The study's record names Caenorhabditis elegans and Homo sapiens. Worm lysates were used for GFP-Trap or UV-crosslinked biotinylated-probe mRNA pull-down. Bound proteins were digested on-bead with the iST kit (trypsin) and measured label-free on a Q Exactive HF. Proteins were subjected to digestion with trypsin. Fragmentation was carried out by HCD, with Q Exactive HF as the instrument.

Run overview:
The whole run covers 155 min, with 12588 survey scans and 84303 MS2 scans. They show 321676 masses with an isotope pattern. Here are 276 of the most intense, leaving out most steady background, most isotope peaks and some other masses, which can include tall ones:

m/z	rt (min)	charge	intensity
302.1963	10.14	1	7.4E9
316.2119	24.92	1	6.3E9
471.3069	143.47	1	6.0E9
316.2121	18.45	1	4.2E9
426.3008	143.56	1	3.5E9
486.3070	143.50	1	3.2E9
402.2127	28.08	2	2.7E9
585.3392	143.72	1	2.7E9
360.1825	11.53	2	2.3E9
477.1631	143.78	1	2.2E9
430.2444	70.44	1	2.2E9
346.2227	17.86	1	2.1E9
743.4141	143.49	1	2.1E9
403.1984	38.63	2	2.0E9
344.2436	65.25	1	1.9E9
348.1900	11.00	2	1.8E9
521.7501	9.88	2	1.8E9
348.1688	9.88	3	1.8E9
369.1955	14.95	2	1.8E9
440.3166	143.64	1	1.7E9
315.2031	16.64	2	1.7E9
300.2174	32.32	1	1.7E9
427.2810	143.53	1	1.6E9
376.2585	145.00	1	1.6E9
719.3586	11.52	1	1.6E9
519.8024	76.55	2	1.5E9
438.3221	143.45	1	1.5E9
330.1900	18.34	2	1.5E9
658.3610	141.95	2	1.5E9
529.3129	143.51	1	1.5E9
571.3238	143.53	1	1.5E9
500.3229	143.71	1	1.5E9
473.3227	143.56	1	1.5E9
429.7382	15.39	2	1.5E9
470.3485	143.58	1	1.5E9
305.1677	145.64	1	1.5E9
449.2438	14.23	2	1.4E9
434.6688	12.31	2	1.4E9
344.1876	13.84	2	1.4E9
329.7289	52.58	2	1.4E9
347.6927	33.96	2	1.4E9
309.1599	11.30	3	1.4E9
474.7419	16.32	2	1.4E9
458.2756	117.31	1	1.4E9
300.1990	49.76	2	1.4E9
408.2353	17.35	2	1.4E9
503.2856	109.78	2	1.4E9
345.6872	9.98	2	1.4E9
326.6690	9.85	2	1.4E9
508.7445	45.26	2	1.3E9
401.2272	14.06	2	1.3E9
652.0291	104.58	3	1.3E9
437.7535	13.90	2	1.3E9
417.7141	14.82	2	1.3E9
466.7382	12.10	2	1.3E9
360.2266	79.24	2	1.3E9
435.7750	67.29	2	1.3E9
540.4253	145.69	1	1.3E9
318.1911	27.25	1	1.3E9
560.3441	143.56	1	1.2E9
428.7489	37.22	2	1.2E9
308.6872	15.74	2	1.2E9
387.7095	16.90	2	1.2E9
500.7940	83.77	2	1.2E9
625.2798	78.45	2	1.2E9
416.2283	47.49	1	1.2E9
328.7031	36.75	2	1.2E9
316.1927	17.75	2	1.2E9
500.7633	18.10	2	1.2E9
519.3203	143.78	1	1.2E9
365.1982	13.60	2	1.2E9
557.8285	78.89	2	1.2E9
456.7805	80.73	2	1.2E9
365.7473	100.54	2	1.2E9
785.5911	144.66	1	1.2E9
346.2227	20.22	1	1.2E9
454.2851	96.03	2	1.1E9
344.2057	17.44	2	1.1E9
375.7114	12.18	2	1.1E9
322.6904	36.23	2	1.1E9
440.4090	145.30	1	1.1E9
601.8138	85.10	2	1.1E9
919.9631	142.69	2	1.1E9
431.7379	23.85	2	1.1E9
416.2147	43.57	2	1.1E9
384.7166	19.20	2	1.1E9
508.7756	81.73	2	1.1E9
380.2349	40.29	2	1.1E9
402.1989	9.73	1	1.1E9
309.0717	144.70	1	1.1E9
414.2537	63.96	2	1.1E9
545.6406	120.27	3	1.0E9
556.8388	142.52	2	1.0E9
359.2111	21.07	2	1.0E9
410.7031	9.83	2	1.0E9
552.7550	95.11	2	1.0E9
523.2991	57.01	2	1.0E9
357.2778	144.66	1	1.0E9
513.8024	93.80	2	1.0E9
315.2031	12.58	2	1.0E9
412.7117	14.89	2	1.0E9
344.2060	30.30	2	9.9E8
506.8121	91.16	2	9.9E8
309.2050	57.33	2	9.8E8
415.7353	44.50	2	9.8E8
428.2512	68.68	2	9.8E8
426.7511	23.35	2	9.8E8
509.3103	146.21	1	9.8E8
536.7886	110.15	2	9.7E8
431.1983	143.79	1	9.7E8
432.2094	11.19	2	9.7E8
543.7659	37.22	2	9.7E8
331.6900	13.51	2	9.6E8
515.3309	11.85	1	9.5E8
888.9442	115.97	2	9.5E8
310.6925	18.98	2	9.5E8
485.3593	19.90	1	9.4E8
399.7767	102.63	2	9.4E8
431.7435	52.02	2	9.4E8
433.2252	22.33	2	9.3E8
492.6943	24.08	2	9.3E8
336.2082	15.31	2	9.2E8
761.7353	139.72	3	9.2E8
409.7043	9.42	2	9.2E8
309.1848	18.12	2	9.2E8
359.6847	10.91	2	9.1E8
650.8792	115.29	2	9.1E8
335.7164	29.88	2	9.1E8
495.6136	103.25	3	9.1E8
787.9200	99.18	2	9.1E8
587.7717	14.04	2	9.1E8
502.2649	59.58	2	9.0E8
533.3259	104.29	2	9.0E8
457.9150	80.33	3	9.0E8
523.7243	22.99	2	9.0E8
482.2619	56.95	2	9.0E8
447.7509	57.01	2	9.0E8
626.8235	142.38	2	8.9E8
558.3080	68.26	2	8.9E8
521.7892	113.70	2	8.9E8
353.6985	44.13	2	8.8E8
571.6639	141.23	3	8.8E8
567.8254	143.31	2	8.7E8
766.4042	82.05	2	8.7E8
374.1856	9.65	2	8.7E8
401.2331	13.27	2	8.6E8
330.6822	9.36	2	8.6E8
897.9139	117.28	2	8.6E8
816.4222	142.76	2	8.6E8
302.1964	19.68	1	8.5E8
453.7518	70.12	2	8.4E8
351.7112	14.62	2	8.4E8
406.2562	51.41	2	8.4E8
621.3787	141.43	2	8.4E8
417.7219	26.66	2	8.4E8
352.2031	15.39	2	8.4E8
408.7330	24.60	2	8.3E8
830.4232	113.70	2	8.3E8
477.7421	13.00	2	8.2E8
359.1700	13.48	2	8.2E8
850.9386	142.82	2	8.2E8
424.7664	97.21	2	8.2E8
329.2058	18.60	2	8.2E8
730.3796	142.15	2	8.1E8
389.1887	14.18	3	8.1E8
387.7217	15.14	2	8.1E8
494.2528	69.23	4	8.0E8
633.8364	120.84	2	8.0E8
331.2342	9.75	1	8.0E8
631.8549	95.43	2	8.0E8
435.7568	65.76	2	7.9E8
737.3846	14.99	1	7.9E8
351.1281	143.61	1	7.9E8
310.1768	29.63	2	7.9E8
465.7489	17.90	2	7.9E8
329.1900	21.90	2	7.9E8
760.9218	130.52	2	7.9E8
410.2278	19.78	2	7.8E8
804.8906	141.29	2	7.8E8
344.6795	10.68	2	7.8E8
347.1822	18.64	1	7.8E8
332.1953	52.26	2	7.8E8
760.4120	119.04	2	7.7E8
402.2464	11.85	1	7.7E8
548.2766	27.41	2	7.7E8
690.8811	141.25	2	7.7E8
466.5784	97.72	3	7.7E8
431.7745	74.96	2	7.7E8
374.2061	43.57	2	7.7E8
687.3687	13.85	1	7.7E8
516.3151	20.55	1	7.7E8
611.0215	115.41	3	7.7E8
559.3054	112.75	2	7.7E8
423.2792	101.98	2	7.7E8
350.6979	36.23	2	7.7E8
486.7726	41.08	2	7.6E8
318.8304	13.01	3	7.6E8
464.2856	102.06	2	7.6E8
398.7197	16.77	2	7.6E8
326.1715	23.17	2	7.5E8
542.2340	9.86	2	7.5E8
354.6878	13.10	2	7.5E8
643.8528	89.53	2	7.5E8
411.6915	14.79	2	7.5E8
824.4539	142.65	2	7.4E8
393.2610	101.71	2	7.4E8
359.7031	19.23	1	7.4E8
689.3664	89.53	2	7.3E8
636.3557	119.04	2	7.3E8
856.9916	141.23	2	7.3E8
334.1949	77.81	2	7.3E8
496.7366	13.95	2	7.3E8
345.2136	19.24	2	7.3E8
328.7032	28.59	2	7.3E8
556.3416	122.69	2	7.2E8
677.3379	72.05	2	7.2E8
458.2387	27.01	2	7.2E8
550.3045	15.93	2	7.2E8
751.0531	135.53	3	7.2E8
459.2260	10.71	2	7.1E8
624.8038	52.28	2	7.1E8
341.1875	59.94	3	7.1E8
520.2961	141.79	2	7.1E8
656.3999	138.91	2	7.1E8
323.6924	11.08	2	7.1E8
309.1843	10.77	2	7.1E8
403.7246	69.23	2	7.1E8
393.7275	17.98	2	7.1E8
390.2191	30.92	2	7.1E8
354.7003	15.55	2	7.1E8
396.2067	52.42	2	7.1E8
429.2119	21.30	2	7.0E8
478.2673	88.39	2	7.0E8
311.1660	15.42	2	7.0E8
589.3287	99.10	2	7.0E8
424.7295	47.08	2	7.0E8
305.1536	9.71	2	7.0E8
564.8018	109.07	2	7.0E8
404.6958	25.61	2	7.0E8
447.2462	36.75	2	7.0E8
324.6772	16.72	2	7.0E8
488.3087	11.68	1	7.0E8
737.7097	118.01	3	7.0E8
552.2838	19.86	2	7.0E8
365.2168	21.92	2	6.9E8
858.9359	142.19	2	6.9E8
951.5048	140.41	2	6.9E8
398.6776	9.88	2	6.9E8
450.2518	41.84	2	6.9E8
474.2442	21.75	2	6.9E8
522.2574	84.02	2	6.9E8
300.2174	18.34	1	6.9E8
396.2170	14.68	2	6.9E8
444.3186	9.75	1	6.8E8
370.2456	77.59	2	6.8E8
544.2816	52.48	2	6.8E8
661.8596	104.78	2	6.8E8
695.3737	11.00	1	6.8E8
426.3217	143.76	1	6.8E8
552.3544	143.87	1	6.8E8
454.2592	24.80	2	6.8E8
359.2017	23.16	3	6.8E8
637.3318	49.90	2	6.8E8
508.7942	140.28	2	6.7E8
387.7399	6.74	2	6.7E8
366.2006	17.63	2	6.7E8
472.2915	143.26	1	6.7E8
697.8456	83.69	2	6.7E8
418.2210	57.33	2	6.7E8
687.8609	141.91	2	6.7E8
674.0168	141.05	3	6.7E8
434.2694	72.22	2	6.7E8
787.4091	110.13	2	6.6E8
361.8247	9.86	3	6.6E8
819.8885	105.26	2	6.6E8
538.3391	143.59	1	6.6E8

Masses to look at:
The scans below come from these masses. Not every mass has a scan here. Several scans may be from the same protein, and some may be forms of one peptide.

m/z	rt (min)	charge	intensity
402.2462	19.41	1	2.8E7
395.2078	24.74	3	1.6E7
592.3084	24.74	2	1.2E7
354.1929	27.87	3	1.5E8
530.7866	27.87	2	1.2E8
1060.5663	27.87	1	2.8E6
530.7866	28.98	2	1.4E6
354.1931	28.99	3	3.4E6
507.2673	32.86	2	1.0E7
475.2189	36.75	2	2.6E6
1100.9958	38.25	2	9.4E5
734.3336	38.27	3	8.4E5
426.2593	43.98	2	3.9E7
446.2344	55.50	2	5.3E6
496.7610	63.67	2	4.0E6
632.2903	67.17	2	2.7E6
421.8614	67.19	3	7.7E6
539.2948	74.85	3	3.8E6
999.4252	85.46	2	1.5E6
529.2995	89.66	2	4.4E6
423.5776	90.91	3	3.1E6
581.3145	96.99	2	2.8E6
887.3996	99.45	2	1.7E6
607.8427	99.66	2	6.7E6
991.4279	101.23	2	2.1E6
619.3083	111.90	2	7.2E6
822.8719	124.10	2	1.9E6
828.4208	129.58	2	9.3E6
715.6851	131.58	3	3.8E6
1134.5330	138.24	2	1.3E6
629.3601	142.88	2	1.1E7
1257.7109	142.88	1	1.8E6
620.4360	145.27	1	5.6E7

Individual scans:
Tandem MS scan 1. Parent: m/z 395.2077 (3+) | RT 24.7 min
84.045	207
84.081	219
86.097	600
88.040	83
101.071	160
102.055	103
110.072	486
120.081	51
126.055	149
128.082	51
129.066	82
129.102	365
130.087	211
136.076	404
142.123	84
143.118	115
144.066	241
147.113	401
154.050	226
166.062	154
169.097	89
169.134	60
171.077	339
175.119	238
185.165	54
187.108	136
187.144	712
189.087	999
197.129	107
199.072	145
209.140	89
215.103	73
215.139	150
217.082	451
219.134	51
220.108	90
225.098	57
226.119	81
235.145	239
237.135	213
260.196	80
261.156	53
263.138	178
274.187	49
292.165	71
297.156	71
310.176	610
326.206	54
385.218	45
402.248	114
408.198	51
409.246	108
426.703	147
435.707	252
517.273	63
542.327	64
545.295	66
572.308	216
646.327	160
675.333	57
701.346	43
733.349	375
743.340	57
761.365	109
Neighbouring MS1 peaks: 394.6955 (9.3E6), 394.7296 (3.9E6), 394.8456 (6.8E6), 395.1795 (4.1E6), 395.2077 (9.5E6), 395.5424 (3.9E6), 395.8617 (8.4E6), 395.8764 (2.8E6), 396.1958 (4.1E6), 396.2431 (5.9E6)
Candidates, best first:
* TLVHSEDQVR (99%)
Fragment annotation: 175.119 -> y1, 274.187 -> y2, 402.248 -> y3, 517.273 -> y4, 733.349 -> y6, 435.707 -> y7++, 215.139 -> b2, 385.218 -> y3-NH3, 426.703 -> y7-H2O++, 197.129 -> b2-H2O, 187.144 -> a2, 84.045 -> immonium E-H2O, 86.097 -> immonium L/I, 88.040 -> immonium D, 101.071 -> immonium Q, 102.055 -> immonium E, 110.072 -> immonium H

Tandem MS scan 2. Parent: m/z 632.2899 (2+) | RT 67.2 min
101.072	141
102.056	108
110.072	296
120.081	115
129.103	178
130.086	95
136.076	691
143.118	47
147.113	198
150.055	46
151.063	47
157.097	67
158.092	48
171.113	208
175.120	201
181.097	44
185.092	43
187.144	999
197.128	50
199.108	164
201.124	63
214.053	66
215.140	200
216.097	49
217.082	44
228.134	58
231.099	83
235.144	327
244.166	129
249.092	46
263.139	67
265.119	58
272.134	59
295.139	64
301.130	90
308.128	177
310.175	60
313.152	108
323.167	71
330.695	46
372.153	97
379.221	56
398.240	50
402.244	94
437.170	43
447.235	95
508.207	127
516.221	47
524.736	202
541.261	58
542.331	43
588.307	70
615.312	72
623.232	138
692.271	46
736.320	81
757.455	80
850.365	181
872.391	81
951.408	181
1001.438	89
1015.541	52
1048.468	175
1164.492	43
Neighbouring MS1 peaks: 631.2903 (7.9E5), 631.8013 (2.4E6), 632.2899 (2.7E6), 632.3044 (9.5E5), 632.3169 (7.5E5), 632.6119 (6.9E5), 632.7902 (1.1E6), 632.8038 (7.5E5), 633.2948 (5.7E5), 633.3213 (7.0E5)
Candidates, best first:
* VYEDFYHYK (99%)
Fragment annotation: 147.113 -> y1, 310.175 -> y2, 447.235 -> y3, 872.391 -> y6, 1001.438 -> y7, 1164.492 -> y8, 263.139 -> b2, 129.103 -> y1-H2O, 130.086 -> y1-NH3, 235.144 -> a2, 102.056 -> immonium E, 110.072 -> immonium H, 120.081 -> immonium F, 136.076 -> immonium Y

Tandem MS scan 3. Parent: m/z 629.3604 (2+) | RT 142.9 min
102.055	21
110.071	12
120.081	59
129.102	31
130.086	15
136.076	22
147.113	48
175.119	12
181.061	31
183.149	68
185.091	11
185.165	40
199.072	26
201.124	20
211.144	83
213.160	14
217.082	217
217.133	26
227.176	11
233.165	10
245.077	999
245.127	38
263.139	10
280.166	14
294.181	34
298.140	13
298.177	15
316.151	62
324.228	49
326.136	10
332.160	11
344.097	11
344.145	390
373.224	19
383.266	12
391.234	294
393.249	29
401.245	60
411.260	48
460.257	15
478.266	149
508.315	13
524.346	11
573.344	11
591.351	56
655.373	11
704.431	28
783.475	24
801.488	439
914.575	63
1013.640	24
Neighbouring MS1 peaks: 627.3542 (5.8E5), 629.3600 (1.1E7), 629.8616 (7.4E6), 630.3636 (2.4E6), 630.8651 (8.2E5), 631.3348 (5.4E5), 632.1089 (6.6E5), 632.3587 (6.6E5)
Candidates, best first:
* DEVIPLLSPFK (99%)
Fragment annotation: 147.113 -> y1, 294.181 -> y2, 391.234 -> y3, 478.266 -> y4, 591.351 -> y5, 704.431 -> y6, 801.488 -> y7, 401.245 -> y7++, 914.575 -> y8, 1013.640 -> y9, 245.077 -> b2, 344.145 -> b3, 129.102 -> y1-H2O, 130.086 -> y1-NH3, 373.224 -> y3-H2O, 460.257 -> y4-H2O, 573.344 -> y5-H2O, 783.475 -> y7-H2O, 326.136 -> b3-H2O, 217.082 -> a2, 316.151 -> a3, 183.149 -> internal IP-CO, 185.091 -> internal SP, 185.165 -> internal VI-CO, 201.124 -> internal LS, 211.144 -> internal IP, 213.160 -> internal VI, 217.133 -> internal PF-CO, 227.176 -> internal LL, 245.127 -> internal PF, 280.166 -> internal LSP-H2O, 298.177 -> internal LSP, 324.228 -> internal IPL, 332.160 -> internal SPF, 411.260 -> internal PLLS, 508.315 -> internal PLLSP, 102.055 -> immonium E, 120.081 -> immonium F

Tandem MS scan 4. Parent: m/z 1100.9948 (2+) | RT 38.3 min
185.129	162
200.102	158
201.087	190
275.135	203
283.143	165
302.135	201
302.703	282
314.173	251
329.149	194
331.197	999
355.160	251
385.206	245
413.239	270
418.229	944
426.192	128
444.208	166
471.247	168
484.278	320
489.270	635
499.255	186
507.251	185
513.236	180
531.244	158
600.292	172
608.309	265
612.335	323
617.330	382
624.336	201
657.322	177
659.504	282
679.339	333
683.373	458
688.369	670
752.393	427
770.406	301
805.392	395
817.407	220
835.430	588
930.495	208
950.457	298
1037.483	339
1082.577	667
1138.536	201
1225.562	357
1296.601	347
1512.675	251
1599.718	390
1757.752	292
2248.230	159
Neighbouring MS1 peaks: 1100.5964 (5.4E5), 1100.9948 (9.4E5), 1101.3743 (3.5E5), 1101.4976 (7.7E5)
Candidates, best first:
* AETAASASSEASTSN[+0.9840]GVATSSSAR (99%)
Fragment annotation: 507.251 -> y5, 608.309 -> y6, 679.339 -> y7, 835.430 -> y9, 950.457 -> y10, 1037.483 -> y11, 1138.536 -> y12, 1225.562 -> y13, 1296.601 -> y14, 1512.675 -> y16, 1599.718 -> y17, 1757.752 -> y19, 201.087 -> b2, 302.135 -> b3, 444.208 -> b5, 531.244 -> b6, 817.407 -> y9-H2O, 355.160 -> b4-H2O, 426.192 -> b5-H2O, 513.236 -> b6-H2O

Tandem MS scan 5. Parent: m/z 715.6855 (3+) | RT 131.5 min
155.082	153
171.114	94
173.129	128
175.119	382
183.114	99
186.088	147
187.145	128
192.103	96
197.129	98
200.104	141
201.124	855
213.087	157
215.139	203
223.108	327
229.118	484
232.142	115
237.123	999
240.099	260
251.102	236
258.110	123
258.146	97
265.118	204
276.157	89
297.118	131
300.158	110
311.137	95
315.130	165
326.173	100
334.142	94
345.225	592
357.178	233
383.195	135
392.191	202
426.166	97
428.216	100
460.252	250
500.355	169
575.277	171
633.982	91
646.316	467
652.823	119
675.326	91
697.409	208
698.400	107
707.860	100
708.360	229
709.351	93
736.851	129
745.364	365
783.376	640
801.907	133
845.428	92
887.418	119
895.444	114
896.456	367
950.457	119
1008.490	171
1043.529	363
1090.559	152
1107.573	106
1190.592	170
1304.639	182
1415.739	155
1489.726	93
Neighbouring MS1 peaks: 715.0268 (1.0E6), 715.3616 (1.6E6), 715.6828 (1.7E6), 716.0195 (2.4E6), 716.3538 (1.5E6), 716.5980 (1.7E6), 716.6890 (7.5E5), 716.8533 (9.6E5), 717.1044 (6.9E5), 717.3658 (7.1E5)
Candidates, best first:
* VEQADIGQNFFLHADDIGR (99%)
Fragment annotation: 175.119 -> y1, 232.142 -> y2, 345.225 -> y3, 460.252 -> y4, 575.277 -> y5, 646.316 -> y6, 783.376 -> y7, 392.191 -> y7++, 896.456 -> y8, 1043.529 -> y9, 1190.592 -> y10, 1304.639 -> y11, 652.823 -> y11++, 1489.726 -> y13, 745.364 -> y13++, 801.907 -> y14++, 229.118 -> b2, 357.178 -> b3, 428.216 -> b4, 736.851 -> y13-NH3++, 950.457 -> y17-NH3++, 201.124 -> a2, 171.114 -> internal IG, 186.088 -> internal GQ, 200.104 -> internal QA, 240.099 -> internal EQ-H2O, 258.110 -> internal EQ, 300.158 -> internal ADI, 315.130 -> internal QAD

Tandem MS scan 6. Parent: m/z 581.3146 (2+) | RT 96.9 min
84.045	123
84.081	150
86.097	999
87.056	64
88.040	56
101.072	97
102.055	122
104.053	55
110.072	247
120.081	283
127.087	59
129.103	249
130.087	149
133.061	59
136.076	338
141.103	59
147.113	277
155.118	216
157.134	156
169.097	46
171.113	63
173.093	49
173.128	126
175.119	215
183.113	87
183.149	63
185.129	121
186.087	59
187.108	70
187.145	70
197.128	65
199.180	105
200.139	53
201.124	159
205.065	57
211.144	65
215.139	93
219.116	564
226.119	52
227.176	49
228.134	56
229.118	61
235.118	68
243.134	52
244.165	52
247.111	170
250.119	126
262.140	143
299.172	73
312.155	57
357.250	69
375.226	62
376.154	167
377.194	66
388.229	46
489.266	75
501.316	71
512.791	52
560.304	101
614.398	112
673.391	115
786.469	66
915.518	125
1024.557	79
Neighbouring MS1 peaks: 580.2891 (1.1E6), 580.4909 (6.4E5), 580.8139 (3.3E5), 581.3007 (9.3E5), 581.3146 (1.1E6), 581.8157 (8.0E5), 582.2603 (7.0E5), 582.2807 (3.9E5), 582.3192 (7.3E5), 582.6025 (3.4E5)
Candidates, best first:
* M[+15.9949]VEILANIDK (99%)
Fragment annotation: 147.113 -> y1, 262.140 -> y2, 375.226 -> y3, 489.266 -> y4, 560.304 -> y5, 673.391 -> y6, 786.469 -> y7, 915.518 -> y8, 247.111 -> b2, 376.154 -> b3, 129.103 -> y1-H2O, 130.087 -> y1-NH3, 183.113 -> b2-CH4SO, 312.155 -> b3-CH4SO, 219.116 -> a2, 299.172 -> internal LAN, 84.045 -> immonium E-H2O, 84.081 -> immonium K-NH3, 86.097 -> immonium L/I, 87.056 -> immonium N, 88.040 -> immonium D, 102.055 -> immonium E, 104.053 -> immonium M

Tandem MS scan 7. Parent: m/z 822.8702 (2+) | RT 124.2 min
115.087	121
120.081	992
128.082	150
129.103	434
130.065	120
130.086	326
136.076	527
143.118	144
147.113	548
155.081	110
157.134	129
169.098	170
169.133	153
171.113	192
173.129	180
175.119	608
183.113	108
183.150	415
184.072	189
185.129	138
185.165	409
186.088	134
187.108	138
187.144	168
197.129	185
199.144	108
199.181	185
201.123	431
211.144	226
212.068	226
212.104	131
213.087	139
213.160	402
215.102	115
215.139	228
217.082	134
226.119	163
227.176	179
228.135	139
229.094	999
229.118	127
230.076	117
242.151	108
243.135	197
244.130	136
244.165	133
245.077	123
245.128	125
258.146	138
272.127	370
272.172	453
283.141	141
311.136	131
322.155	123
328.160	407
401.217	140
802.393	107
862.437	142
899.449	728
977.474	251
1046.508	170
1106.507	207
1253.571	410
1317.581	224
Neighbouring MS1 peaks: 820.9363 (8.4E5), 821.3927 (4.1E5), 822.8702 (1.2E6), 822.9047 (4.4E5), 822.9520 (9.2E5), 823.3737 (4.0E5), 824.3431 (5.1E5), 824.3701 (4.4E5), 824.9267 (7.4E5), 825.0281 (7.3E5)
Candidates, best first:
* NNVFEDSFQEIM[+15.9949]R (90%)
Fragment annotation: 175.119 -> y1, 322.155 -> y2, 1317.581 -> y10, 229.094 -> b2, 328.160 -> b3, 977.474 -> y8-CH4SO, 1106.507 -> y9-CH4SO, 212.068 -> b2-NH3, 311.136 -> b3-NH3, 120.081 -> immonium F

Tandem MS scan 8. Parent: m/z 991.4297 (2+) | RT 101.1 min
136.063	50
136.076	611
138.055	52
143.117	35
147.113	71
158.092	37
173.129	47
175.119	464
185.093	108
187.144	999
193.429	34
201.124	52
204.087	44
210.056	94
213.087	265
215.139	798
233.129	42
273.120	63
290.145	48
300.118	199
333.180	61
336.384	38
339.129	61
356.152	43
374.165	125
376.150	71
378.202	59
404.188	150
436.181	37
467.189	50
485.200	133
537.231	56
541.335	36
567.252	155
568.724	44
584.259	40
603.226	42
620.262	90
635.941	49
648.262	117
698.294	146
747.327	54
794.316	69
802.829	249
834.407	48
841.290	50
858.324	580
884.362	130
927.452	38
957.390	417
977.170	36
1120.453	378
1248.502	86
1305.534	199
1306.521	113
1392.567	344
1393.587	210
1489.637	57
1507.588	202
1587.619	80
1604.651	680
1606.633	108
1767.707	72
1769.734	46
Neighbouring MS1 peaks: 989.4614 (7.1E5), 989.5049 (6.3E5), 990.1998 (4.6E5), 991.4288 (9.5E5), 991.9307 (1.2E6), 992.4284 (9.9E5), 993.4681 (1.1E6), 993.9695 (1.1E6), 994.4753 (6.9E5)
Candidates, best first:
* TIYPDSGQYVC[+57.0215]MYNDR (99%)
Fragment annotation: 175.119 -> y1, 290.145 -> y2, 404.188 -> y3, 567.252 -> y4, 698.294 -> y5, 858.324 -> y6, 957.390 -> y7, 1120.453 -> y8, 1248.502 -> y9, 1305.534 -> y10, 1392.567 -> y11, 1507.588 -> y12, 1604.651 -> y13, 802.829 -> y13++, 1767.707 -> y14, 884.362 -> y14++, 215.139 -> b2, 378.202 -> b3, 158.092 -> y1-NH3, 273.120 -> y2-NH3, 841.290 -> y6-NH3, 1587.619 -> y13-NH3, 794.316 -> y13-NH3++, 187.144 -> a2, 185.093 -> internal PD-CO, 213.087 -> internal PD, 300.118 -> internal PDS, 376.150 -> internal YPD, 436.181 -> internal SGQY, 485.200 -> internal PDSGQ, 648.262 -> internal PDSGQY, 136.076 -> immonium Y

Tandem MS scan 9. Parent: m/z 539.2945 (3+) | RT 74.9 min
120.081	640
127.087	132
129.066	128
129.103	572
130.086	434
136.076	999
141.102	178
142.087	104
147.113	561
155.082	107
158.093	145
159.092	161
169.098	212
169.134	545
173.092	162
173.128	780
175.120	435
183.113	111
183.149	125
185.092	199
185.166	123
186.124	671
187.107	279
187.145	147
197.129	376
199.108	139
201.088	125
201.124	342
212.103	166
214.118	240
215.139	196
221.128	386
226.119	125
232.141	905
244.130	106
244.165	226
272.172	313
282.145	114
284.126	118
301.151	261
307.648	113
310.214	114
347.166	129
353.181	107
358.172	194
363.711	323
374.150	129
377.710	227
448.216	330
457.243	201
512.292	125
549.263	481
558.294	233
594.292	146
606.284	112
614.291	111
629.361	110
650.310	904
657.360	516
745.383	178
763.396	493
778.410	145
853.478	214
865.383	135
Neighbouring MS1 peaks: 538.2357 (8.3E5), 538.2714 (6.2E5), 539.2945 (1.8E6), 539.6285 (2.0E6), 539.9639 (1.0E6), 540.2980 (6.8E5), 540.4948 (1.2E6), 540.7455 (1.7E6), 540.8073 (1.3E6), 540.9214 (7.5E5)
Candidates, best first:
* TVNK[+58.0055]GVPVLTTTDGR (70%)
Fragment annotation: 175.120 -> y1, 232.141 -> y2, 347.166 -> y3, 448.216 -> y4, 549.263 -> y5, 650.310 -> y6, 763.396 -> y7, 201.124 -> b2, 558.294 -> b5, 657.360 -> b6, 377.710 -> b7++, 853.478 -> b8, 158.093 -> y1-NH3, 745.383 -> y7-H2O, 183.113 -> b2-H2O, 173.128 -> a2, 629.361 -> a6, 310.214 -> internal PVL, 358.172 -> internal NK[+58.0055]G, 457.243 -> internal VNK[+58.0055]G

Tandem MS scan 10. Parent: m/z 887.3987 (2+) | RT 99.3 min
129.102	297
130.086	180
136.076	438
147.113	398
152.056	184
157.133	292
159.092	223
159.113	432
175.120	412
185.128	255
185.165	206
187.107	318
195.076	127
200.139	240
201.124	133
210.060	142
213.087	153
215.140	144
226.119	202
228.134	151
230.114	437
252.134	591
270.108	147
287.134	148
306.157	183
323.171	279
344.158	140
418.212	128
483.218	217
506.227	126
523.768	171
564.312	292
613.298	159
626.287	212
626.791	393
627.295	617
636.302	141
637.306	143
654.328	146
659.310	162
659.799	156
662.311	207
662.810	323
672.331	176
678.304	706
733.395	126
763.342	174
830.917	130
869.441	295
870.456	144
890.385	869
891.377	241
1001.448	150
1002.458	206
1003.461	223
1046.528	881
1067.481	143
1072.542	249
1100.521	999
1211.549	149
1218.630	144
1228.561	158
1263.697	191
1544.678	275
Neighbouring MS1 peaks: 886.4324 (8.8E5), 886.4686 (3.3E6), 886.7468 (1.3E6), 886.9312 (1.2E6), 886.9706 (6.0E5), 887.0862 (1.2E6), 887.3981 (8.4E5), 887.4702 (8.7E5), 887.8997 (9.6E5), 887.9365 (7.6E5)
Candidates, best first:
* TQGGSDQPLPDGWEMR (99%)
Fragment annotation: 175.120 -> y1, 306.157 -> y2, 678.304 -> y5, 890.385 -> y7, 1003.461 -> y8, 1100.521 -> y9, 1544.678 -> y14, 230.114 -> b2, 287.134 -> b3, 344.158 -> b4, 1211.549 -> y10-NH3, 213.087 -> b2-NH3, 270.108 -> b3-NH3, 159.092 -> immonium W

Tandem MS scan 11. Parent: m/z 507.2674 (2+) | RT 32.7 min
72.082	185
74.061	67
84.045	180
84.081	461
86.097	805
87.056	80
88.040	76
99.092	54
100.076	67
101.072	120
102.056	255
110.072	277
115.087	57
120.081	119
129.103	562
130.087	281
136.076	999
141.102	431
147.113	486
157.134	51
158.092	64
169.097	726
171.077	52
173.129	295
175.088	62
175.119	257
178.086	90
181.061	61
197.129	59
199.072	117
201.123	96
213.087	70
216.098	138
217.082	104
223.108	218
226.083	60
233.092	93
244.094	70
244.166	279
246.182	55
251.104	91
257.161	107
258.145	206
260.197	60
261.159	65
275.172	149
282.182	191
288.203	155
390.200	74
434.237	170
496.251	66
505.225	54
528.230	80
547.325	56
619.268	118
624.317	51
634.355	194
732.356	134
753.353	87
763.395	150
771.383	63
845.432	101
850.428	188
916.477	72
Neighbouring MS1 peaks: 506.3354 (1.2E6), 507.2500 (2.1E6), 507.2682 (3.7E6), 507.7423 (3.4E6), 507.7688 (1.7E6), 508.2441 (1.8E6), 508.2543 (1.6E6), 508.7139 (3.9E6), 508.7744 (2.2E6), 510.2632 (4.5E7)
Candidates, best first:
* PAIINDDQK (99%)
Fragment annotation: 147.113 -> y1, 275.172 -> y2, 390.200 -> y3, 505.225 -> y4, 619.268 -> y5, 732.356 -> y6, 845.432 -> y7, 916.477 -> y8, 169.097 -> b2, 282.182 -> b3, 129.103 -> y1-H2O, 130.087 -> y1-NH3, 257.161 -> y2-H2O, 258.145 -> y2-NH3, 141.102 -> a2, 84.045 -> immonium Q-NH3, 84.081 -> immonium K-NH3, 86.097 -> immonium L/I, 87.056 -> immonium N, 88.040 -> immonium D, 101.072 -> immonium Q

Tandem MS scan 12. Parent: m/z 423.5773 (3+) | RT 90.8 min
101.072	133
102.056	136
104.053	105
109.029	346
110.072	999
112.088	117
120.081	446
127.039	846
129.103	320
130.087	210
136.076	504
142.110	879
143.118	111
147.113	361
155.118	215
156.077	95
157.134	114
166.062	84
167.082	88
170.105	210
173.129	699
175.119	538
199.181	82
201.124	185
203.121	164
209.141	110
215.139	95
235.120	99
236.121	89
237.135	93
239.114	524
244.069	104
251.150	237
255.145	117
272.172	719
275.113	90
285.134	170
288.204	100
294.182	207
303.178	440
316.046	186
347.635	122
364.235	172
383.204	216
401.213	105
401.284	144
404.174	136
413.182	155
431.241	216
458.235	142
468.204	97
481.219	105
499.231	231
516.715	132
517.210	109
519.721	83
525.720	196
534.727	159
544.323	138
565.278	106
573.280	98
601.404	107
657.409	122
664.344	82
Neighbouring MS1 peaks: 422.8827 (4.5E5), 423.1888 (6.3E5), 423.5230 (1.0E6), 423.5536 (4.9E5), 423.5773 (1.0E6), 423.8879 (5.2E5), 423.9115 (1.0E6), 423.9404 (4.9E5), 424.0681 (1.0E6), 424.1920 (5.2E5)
Candidates, best first:
* HTPYILLHFK (99%)
Fragment annotation: 147.113 -> y1, 294.182 -> y2, 431.241 -> y3, 544.323 -> y4, 657.409 -> y5, 239.114 -> b2, 499.231 -> b4, 129.103 -> y1-H2O, 130.087 -> y1-NH3, 481.219 -> b4-H2O, 364.235 -> internal LLH, 110.072 -> immonium H, 120.081 -> immonium F, 136.076 -> immonium Y

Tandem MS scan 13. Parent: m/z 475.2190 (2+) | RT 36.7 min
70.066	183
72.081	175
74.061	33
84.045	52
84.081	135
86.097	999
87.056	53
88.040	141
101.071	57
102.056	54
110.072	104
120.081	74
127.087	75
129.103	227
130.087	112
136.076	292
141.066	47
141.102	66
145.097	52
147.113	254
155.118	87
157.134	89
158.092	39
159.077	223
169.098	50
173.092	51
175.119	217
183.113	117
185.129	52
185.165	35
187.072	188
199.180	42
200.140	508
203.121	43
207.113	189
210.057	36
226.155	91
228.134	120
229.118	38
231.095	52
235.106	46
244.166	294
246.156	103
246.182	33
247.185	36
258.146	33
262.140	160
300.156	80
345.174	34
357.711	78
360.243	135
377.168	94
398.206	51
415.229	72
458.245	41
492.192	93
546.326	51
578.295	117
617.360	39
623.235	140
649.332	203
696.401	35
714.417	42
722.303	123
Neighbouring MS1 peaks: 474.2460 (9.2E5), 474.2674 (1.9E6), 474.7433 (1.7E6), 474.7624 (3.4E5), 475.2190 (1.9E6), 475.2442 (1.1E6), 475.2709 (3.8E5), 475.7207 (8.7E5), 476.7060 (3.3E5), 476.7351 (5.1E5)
Candidates, best first:
* NLVMDDDK (99%)
Fragment annotation: 147.113 -> y1, 262.140 -> y2, 377.168 -> y3, 492.192 -> y4, 623.235 -> y5, 722.303 -> y6, 228.134 -> b2, 458.245 -> b4, 129.103 -> y1-H2O, 130.087 -> y1-NH3, 87.056 -> a1, 200.140 -> a2, 72.081 -> immonium V, 84.081 -> immonium K-NH3, 86.097 -> immonium L/I, 88.040 -> immonium D

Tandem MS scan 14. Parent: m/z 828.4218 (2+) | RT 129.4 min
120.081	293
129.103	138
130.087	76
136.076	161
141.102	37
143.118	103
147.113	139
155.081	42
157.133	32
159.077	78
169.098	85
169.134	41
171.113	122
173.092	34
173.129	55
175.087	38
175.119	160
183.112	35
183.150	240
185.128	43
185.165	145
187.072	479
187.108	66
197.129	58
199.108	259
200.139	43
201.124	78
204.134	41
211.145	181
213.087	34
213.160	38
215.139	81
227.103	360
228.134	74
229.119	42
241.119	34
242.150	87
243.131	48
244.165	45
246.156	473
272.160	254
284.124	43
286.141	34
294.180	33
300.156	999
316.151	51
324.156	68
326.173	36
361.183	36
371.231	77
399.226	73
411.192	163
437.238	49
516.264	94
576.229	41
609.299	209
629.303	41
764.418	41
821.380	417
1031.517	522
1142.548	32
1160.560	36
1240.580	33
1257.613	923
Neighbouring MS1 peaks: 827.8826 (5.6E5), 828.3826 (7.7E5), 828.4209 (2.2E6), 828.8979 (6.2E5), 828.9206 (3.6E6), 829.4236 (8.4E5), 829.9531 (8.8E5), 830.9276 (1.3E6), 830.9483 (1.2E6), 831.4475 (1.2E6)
Candidates, best first:
* GEIVPEPLPDTFDAR (99%)
Fragment annotation: 175.119 -> y1, 246.156 -> y2, 361.183 -> y3, 609.299 -> y5, 821.380 -> y7, 411.192 -> y7++, 1031.517 -> y9, 516.264 -> y9++, 1160.560 -> y10, 1257.613 -> y11, 629.303 -> y11++, 187.072 -> b2, 300.156 -> b3, 399.226 -> b4, 1142.548 -> y10-H2O, 1240.580 -> y11-NH3, 159.077 -> a2, 272.160 -> a3, 371.231 -> a4, 169.134 -> internal VP-CO, 183.150 -> internal PL-CO, 185.165 -> internal IV-CO, 197.129 -> internal VP, 199.108 -> internal PE-CO, 211.145 -> internal PL, 213.087 -> internal PD, 213.160 -> internal IV, 227.103 -> internal PE, 324.156 -> internal PEP, 326.173 -> internal VPE, 437.238 -> internal PEPL, 576.229 -> internal PDTFD, 120.081 -> immonium F

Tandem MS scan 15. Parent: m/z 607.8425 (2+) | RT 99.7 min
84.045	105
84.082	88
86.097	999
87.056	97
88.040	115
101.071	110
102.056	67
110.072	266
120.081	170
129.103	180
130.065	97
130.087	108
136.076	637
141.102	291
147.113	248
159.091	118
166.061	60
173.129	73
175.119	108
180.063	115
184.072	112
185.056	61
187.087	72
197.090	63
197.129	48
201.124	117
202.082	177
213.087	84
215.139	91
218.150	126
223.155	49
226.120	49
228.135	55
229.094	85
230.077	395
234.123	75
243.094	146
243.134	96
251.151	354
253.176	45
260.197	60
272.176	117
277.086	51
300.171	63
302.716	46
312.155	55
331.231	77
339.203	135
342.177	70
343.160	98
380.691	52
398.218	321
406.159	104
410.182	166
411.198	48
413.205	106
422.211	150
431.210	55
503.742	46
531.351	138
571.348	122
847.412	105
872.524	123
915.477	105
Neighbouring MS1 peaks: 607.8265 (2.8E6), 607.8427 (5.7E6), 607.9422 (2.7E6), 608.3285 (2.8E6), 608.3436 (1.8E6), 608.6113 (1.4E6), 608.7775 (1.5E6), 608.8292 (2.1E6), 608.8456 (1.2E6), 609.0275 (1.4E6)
Candidates, best first:
* NDINNISLLAK (99%)
Fragment annotation: 147.113 -> y1, 218.150 -> y2, 331.231 -> y3, 531.351 -> y5, 872.524 -> y8, 230.077 -> b2, 343.160 -> b3, 129.103 -> y1-H2O, 130.087 -> y1-NH3, 201.124 -> y2-NH3, 87.056 -> a1, 202.082 -> a2, 342.177 -> internal INN, 84.082 -> immonium K-NH3, 86.097 -> immonium L/I, 88.040 -> immonium D

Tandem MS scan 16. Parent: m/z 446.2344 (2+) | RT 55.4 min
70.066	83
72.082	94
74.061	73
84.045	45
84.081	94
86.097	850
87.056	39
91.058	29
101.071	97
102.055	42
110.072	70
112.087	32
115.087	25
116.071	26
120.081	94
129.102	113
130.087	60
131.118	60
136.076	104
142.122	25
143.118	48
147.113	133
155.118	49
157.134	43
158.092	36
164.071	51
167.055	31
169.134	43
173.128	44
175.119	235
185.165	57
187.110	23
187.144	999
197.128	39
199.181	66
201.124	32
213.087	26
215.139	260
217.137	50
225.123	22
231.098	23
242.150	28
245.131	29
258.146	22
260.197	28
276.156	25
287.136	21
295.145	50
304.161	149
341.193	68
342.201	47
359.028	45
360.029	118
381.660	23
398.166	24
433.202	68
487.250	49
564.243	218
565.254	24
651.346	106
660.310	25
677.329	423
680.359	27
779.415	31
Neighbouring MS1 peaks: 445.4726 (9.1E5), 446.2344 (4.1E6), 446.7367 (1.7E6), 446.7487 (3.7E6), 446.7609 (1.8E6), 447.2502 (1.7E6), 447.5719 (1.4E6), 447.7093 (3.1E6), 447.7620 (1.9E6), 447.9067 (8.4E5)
Candidates, best first:
* TLLMEER (99%)
Fragment annotation: 175.119 -> y1, 304.161 -> y2, 433.202 -> y3, 564.243 -> y4, 677.329 -> y5, 215.139 -> b2, 158.092 -> y1-NH3, 287.136 -> y2-NH3, 197.128 -> b2-H2O, 74.061 -> a1, 187.144 -> a2, 217.137 -> internal LM-CO, 245.131 -> internal LM, 84.045 -> immonium E-H2O, 86.097 -> immonium L/I, 102.055 -> immonium E, 112.087 -> immonium R-NH3

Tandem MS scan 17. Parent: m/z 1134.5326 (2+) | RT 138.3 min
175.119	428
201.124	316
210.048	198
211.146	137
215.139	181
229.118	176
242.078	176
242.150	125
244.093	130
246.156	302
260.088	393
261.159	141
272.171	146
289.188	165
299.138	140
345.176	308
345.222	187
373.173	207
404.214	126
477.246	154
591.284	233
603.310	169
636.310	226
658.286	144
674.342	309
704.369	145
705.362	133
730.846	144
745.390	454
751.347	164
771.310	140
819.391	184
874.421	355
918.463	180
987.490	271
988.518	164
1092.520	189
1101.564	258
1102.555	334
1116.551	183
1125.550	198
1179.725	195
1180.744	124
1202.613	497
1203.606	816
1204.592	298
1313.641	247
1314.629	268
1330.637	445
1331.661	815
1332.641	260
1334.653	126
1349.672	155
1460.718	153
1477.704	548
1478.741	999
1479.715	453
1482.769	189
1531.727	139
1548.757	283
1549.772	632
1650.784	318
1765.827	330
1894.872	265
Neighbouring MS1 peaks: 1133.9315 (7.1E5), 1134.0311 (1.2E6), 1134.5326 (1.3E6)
Candidates, best first: not identified

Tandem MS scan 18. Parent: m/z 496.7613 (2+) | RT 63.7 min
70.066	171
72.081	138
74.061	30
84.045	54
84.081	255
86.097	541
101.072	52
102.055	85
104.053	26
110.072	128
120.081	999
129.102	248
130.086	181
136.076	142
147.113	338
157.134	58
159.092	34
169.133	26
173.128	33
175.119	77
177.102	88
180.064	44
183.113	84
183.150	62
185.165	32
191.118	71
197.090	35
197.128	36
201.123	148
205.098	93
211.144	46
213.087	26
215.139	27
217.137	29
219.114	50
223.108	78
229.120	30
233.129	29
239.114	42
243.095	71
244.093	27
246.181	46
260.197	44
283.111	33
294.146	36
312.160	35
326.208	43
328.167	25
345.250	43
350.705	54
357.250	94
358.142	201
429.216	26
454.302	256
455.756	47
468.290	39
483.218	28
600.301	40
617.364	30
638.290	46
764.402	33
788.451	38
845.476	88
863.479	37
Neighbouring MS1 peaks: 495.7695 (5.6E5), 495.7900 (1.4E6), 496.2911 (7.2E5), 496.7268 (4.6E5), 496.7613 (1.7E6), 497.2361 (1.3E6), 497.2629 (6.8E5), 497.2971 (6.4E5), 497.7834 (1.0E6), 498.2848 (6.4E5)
Candidates, best first:
* EVM[+15.9949]YPPLK (99%)
Fragment annotation: 147.113 -> y1, 260.197 -> y2, 357.250 -> y3, 454.302 -> y4, 617.364 -> y5, 764.402 -> y6, 863.479 -> y7, 229.120 -> b2, 129.102 -> y1-H2O, 130.086 -> y1-NH3, 358.142 -> b3-H2O, 102.055 -> a1, 201.123 -> a2, 183.150 -> internal PL-CO, 211.144 -> internal PL, 70.066 -> immonium P, 72.081 -> immonium V, 84.045 -> immonium E-H2O, 84.081 -> immonium K-NH3, 86.097 -> immonium L/I, 104.053 -> immonium M, 136.076 -> immonium Y

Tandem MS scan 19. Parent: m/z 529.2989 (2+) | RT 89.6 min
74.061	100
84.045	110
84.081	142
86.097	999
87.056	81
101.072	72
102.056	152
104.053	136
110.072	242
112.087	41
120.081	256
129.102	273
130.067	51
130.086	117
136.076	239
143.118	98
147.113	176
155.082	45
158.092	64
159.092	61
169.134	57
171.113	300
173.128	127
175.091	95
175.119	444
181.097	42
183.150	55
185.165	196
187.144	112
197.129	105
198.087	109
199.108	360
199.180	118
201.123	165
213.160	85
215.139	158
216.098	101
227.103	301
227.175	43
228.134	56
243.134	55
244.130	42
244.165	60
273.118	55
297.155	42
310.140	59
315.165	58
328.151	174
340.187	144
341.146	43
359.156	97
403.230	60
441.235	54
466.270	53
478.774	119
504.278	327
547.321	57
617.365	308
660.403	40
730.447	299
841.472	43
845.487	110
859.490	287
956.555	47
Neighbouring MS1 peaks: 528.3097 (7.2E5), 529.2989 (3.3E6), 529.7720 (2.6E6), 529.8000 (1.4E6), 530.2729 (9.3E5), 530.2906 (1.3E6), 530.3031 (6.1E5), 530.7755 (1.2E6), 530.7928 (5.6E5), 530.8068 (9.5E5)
Candidates, best first:
* TPELITIDR (99%)
Fragment annotation: 175.119 -> y1, 403.230 -> y3, 504.278 -> y4, 617.365 -> y5, 730.447 -> y6, 859.490 -> y7, 478.774 -> y8++, 199.108 -> b2, 328.151 -> b3, 441.235 -> b4, 158.092 -> y1-NH3, 273.118 -> y2-NH3, 244.130 -> y4-NH3++, 841.472 -> y7-H2O, 181.097 -> b2-H2O, 310.140 -> b3-H2O, 74.061 -> a1, 171.113 -> a2, 187.144 -> internal IT-CO, 197.129 -> internal IT-H2O, 199.180 -> internal LI-CO, 215.139 -> internal IT, 227.103 -> internal PE, 227.175 -> internal LI, 243.134 -> internal EL, 340.187 -> internal PEL, 84.045 -> immonium E-H2O, 86.097 -> immonium L/I, 102.056 -> immonium E, 112.087 -> immonium R-NH3

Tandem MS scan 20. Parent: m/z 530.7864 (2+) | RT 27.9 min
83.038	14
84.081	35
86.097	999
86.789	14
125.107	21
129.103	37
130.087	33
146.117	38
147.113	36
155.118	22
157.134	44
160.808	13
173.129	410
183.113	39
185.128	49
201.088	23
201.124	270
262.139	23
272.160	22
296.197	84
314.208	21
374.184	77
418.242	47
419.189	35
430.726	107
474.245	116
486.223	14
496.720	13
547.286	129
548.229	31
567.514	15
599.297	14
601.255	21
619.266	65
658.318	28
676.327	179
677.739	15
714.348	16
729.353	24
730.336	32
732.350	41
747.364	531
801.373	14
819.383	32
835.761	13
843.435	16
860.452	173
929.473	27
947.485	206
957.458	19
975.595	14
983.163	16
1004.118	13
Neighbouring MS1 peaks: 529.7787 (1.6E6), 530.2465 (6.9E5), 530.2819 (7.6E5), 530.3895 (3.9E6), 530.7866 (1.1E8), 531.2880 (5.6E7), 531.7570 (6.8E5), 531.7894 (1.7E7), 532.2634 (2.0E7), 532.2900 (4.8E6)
Candidates, best first:
* LSIAEERDK (99%)
Fragment annotation: 147.113 -> y1, 262.139 -> y2, 418.242 -> y3, 547.286 -> y4, 676.327 -> y5, 747.364 -> y6, 374.184 -> y6++, 860.452 -> y7, 430.726 -> y7++, 947.485 -> y8, 474.245 -> y8++, 201.124 -> b2, 314.208 -> b3, 129.103 -> y1-H2O, 130.087 -> y1-NH3, 658.318 -> y5-H2O, 729.353 -> y6-H2O, 730.336 -> y6-NH3, 929.473 -> y8-H2O, 183.113 -> b2-H2O, 296.197 -> b3-H2O, 173.129 -> a2, 157.134 -> internal IA-CO, 185.128 -> internal IA, 201.088 -> internal AE, 272.160 -> internal SIA, 84.081 -> immonium K-NH3, 86.097 -> immonium L/I

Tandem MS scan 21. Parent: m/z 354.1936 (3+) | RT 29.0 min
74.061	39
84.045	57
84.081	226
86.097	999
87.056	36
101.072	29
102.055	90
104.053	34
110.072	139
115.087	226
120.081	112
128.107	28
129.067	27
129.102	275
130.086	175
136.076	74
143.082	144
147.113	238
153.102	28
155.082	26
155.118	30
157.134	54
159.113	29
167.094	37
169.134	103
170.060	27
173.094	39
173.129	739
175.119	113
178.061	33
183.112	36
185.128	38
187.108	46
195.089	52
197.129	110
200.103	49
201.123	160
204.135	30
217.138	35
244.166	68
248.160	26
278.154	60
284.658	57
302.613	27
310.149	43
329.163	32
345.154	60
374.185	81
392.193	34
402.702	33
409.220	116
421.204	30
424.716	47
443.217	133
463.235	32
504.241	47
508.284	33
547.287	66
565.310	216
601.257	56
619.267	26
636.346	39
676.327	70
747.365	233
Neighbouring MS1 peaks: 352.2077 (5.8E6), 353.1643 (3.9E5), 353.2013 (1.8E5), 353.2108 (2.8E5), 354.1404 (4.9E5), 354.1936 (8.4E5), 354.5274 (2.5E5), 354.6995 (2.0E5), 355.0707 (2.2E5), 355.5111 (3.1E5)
The same neutral mass as scan 20, at another charge. The peaks in common include that scan's b2, y1, y4, y5, y6 and y6++.
Candidates, best first:
* LSIAEERDK (99%)
Fragment annotation: 147.113 -> y1, 74.061 -> y1++, 547.287 -> y4, 676.327 -> y5, 747.365 -> y6, 374.185 -> y6++, 201.123 -> b2, 129.102 -> y1-H2O, 130.086 -> y1-NH3, 183.112 -> b2-H2O, 173.129 -> a2, 157.134 -> internal IA-CO, 185.128 -> internal IA, 443.217 -> internal IAEE, 84.045 -> immonium E-H2O, 84.081 -> immonium K-NH3, 86.097 -> immonium L/I, 102.055 -> immonium E

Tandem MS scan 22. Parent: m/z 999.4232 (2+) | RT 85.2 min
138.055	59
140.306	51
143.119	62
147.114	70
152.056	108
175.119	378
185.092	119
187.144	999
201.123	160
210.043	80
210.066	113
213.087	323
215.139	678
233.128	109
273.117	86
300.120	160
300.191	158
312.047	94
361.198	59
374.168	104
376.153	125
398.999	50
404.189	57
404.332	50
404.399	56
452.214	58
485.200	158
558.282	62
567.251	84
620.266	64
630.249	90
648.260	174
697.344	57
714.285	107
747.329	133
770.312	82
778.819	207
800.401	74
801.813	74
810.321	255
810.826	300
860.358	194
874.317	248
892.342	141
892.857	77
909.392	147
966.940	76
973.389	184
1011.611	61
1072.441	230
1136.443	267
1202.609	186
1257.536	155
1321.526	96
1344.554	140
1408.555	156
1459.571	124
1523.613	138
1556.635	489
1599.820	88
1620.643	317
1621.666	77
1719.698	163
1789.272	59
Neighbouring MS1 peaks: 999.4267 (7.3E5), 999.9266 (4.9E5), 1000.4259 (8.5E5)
Compared with scan 8, this peptide measures about 15.99 Da heavier. The peaks in common include scan 8's b2, y1, y3 and y4. Shifted by that mass: that scan's y5 to 714.285, y6 to 874.317, y7 to 973.389, y8 to 1136.443, y10 to 1321.526.
Candidates, best first:
* TIYPDSGQYVC[+57.0215]M[+15.9949]YNDR (99%)
Fragment annotation: 175.119 -> y1, 404.189 -> y3, 567.251 -> y4, 714.285 -> y5, 874.317 -> y6, 973.389 -> y7, 1136.443 -> y8, 1321.526 -> y10, 1408.555 -> y11, 1523.613 -> y12, 1620.643 -> y13, 810.826 -> y13++, 892.342 -> y14++, 215.139 -> b2, 273.117 -> y2-NH3, 810.321 -> y6-CH4SO, 909.392 -> y7-CH4SO, 1257.536 -> y10-CH4SO, 1344.554 -> y11-CH4SO, 1556.635 -> y13-CH4SO, 801.813 -> y13-H2O++, 1719.698 -> y14-CH4SO, 860.358 -> y14-CH4SO++, 187.144 -> a2, 185.092 -> internal PD-CO, 213.087 -> internal PD, 300.120 -> internal PDS, 376.153 -> internal YPD, 485.200 -> internal PDSGQ, 648.260 -> internal PDSGQY

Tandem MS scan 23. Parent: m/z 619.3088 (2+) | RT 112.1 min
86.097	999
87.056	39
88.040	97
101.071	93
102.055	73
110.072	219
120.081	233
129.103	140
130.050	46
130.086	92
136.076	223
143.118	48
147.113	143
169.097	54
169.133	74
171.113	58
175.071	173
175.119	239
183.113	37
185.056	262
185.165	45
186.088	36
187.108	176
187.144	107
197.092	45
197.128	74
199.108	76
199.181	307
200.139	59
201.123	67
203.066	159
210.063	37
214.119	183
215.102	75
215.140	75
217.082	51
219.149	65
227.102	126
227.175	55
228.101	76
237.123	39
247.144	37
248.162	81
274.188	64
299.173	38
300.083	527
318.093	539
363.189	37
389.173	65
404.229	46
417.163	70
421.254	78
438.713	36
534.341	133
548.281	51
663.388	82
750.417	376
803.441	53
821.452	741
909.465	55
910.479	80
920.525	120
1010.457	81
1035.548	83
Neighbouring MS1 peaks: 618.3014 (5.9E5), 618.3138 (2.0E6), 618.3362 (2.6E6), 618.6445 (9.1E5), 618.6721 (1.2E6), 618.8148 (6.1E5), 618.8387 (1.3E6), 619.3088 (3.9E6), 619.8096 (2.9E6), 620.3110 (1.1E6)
Candidates, best first:
* DSDVASELFVR (99%)
Fragment annotation: 175.119 -> y1, 274.188 -> y2, 421.254 -> y3, 534.341 -> y4, 663.388 -> y5, 750.417 -> y6, 821.452 -> y7, 920.525 -> y8, 1035.548 -> y9, 203.066 -> b2, 318.093 -> b3, 417.163 -> b4, 404.229 -> y3-NH3, 803.441 -> y7-H2O, 185.056 -> b2-H2O, 300.083 -> b3-H2O, 88.040 -> a1, 175.071 -> a2, 143.118 -> internal VA-CO, 171.113 -> internal VA, 187.108 -> internal DV-CO, 215.102 -> internal DV, 217.082 -> internal SE, 219.149 -> internal FV-CO, 247.144 -> internal FV, 86.097 -> immonium L/I, 102.055 -> immonium E, 120.081 -> immonium F

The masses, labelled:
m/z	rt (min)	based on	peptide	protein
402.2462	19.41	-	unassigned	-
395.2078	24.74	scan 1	TLVHSEDQVR	kcc-1
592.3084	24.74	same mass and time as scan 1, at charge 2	TLVHSEDQVR	kcc-1
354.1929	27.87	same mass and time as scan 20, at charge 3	LSIAEERDK	rps-4
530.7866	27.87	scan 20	LSIAEERDK	rps-4
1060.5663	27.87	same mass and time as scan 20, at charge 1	LSIAEERDK	rps-4
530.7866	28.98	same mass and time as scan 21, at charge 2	LSIAEERDK	rps-4
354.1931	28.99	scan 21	LSIAEERDK	rps-4
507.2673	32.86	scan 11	PAIINDDQK	BTB domain-containing protein (Q9XUR6)
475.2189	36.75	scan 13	NLVMDDDK	kcc-1
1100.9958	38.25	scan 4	AETAASASSEASTSN[+0.9840]GVATSSSAR	wwp-1
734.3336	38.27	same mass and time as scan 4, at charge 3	AETAASASSEASTSN[+0.9840]GVATSSSAR	wwp-1
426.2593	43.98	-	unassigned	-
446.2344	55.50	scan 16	TLLMEER	kcc-1
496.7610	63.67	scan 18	EVM[+15.9949]YPPLK	prx-19
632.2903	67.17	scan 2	VYEDFYHYK	cpr-3
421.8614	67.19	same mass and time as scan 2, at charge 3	VYEDFYHYK	cpr-3
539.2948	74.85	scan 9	TVNK[+58.0055]GVPVLTTTDGR (uncertain)	rps-4, if the peptide is right
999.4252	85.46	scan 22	TIYPDSGQYVC[+57.0215]M[+15.9949]YNDR	kcc-1
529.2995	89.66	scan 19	TPELITIDR	BTB domain-containing protein (Q9XUR6)
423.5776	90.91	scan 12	HTPYILLHFK	ula-1
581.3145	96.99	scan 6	M[+15.9949]VEILANIDK	BTB domain-containing protein (Q9XUR6)
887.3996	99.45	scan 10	TQGGSDQPLPDGWEMR	a variant or close relative of wwp-1
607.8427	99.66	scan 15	NDINNISLLAK	wwp-1
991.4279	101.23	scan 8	TIYPDSGQYVC[+57.0215]MYNDR	kcc-1
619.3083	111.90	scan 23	DSDVASELFVR	cpr-3
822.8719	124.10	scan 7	NNVFEDSFQEIM[+15.9949]R	wwp-1
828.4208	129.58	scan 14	GEIVPEPLPDTFDAR	cpr-3
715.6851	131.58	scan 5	VEQADIGQNFFLHADDIGR	ula-1
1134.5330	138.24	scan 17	unassigned	-
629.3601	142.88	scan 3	DEVIPLLSPFK	kcc-1
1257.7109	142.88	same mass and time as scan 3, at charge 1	DEVIPLLSPFK	kcc-1
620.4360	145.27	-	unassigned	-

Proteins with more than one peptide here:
- Scans 1, 3, 8, 13, 16 and 22: 5 peptides of K+/Cl-Cotransporter (kcc-1, S6FWN4). These scans cover residues 88-95, 370-385, 598-608, 831-840 and 993-999 of its 1156 residues.
- Scans 2, 14 and 23: 3 peptides of Cathepsin B-like cysteine proteinase 3 (cpr-3, P43507). These scans cover residues 74-99 and 261-269 of its 370 residues.
- Scans 4, 7, 10 and 15: 4 peptides of E3 ubiquitin-protein ligase wwp-1 (wwp-1, Q9N2Z7) or of its close relatives.
- Scans 5 and 12: 2 peptides of NEDD8-activating enzyme E1 regulatory subunit (ula-1, Q18217). These scans cover residues 62-80 and 208-217 of its 541 residues.
- Scans 6, 11 and 19: 3 peptides of BTB domain-containing protein (CELE_T05E12.3, Q9XUR6). These scans cover residues 59-67 and 139-157 of its 261 residues.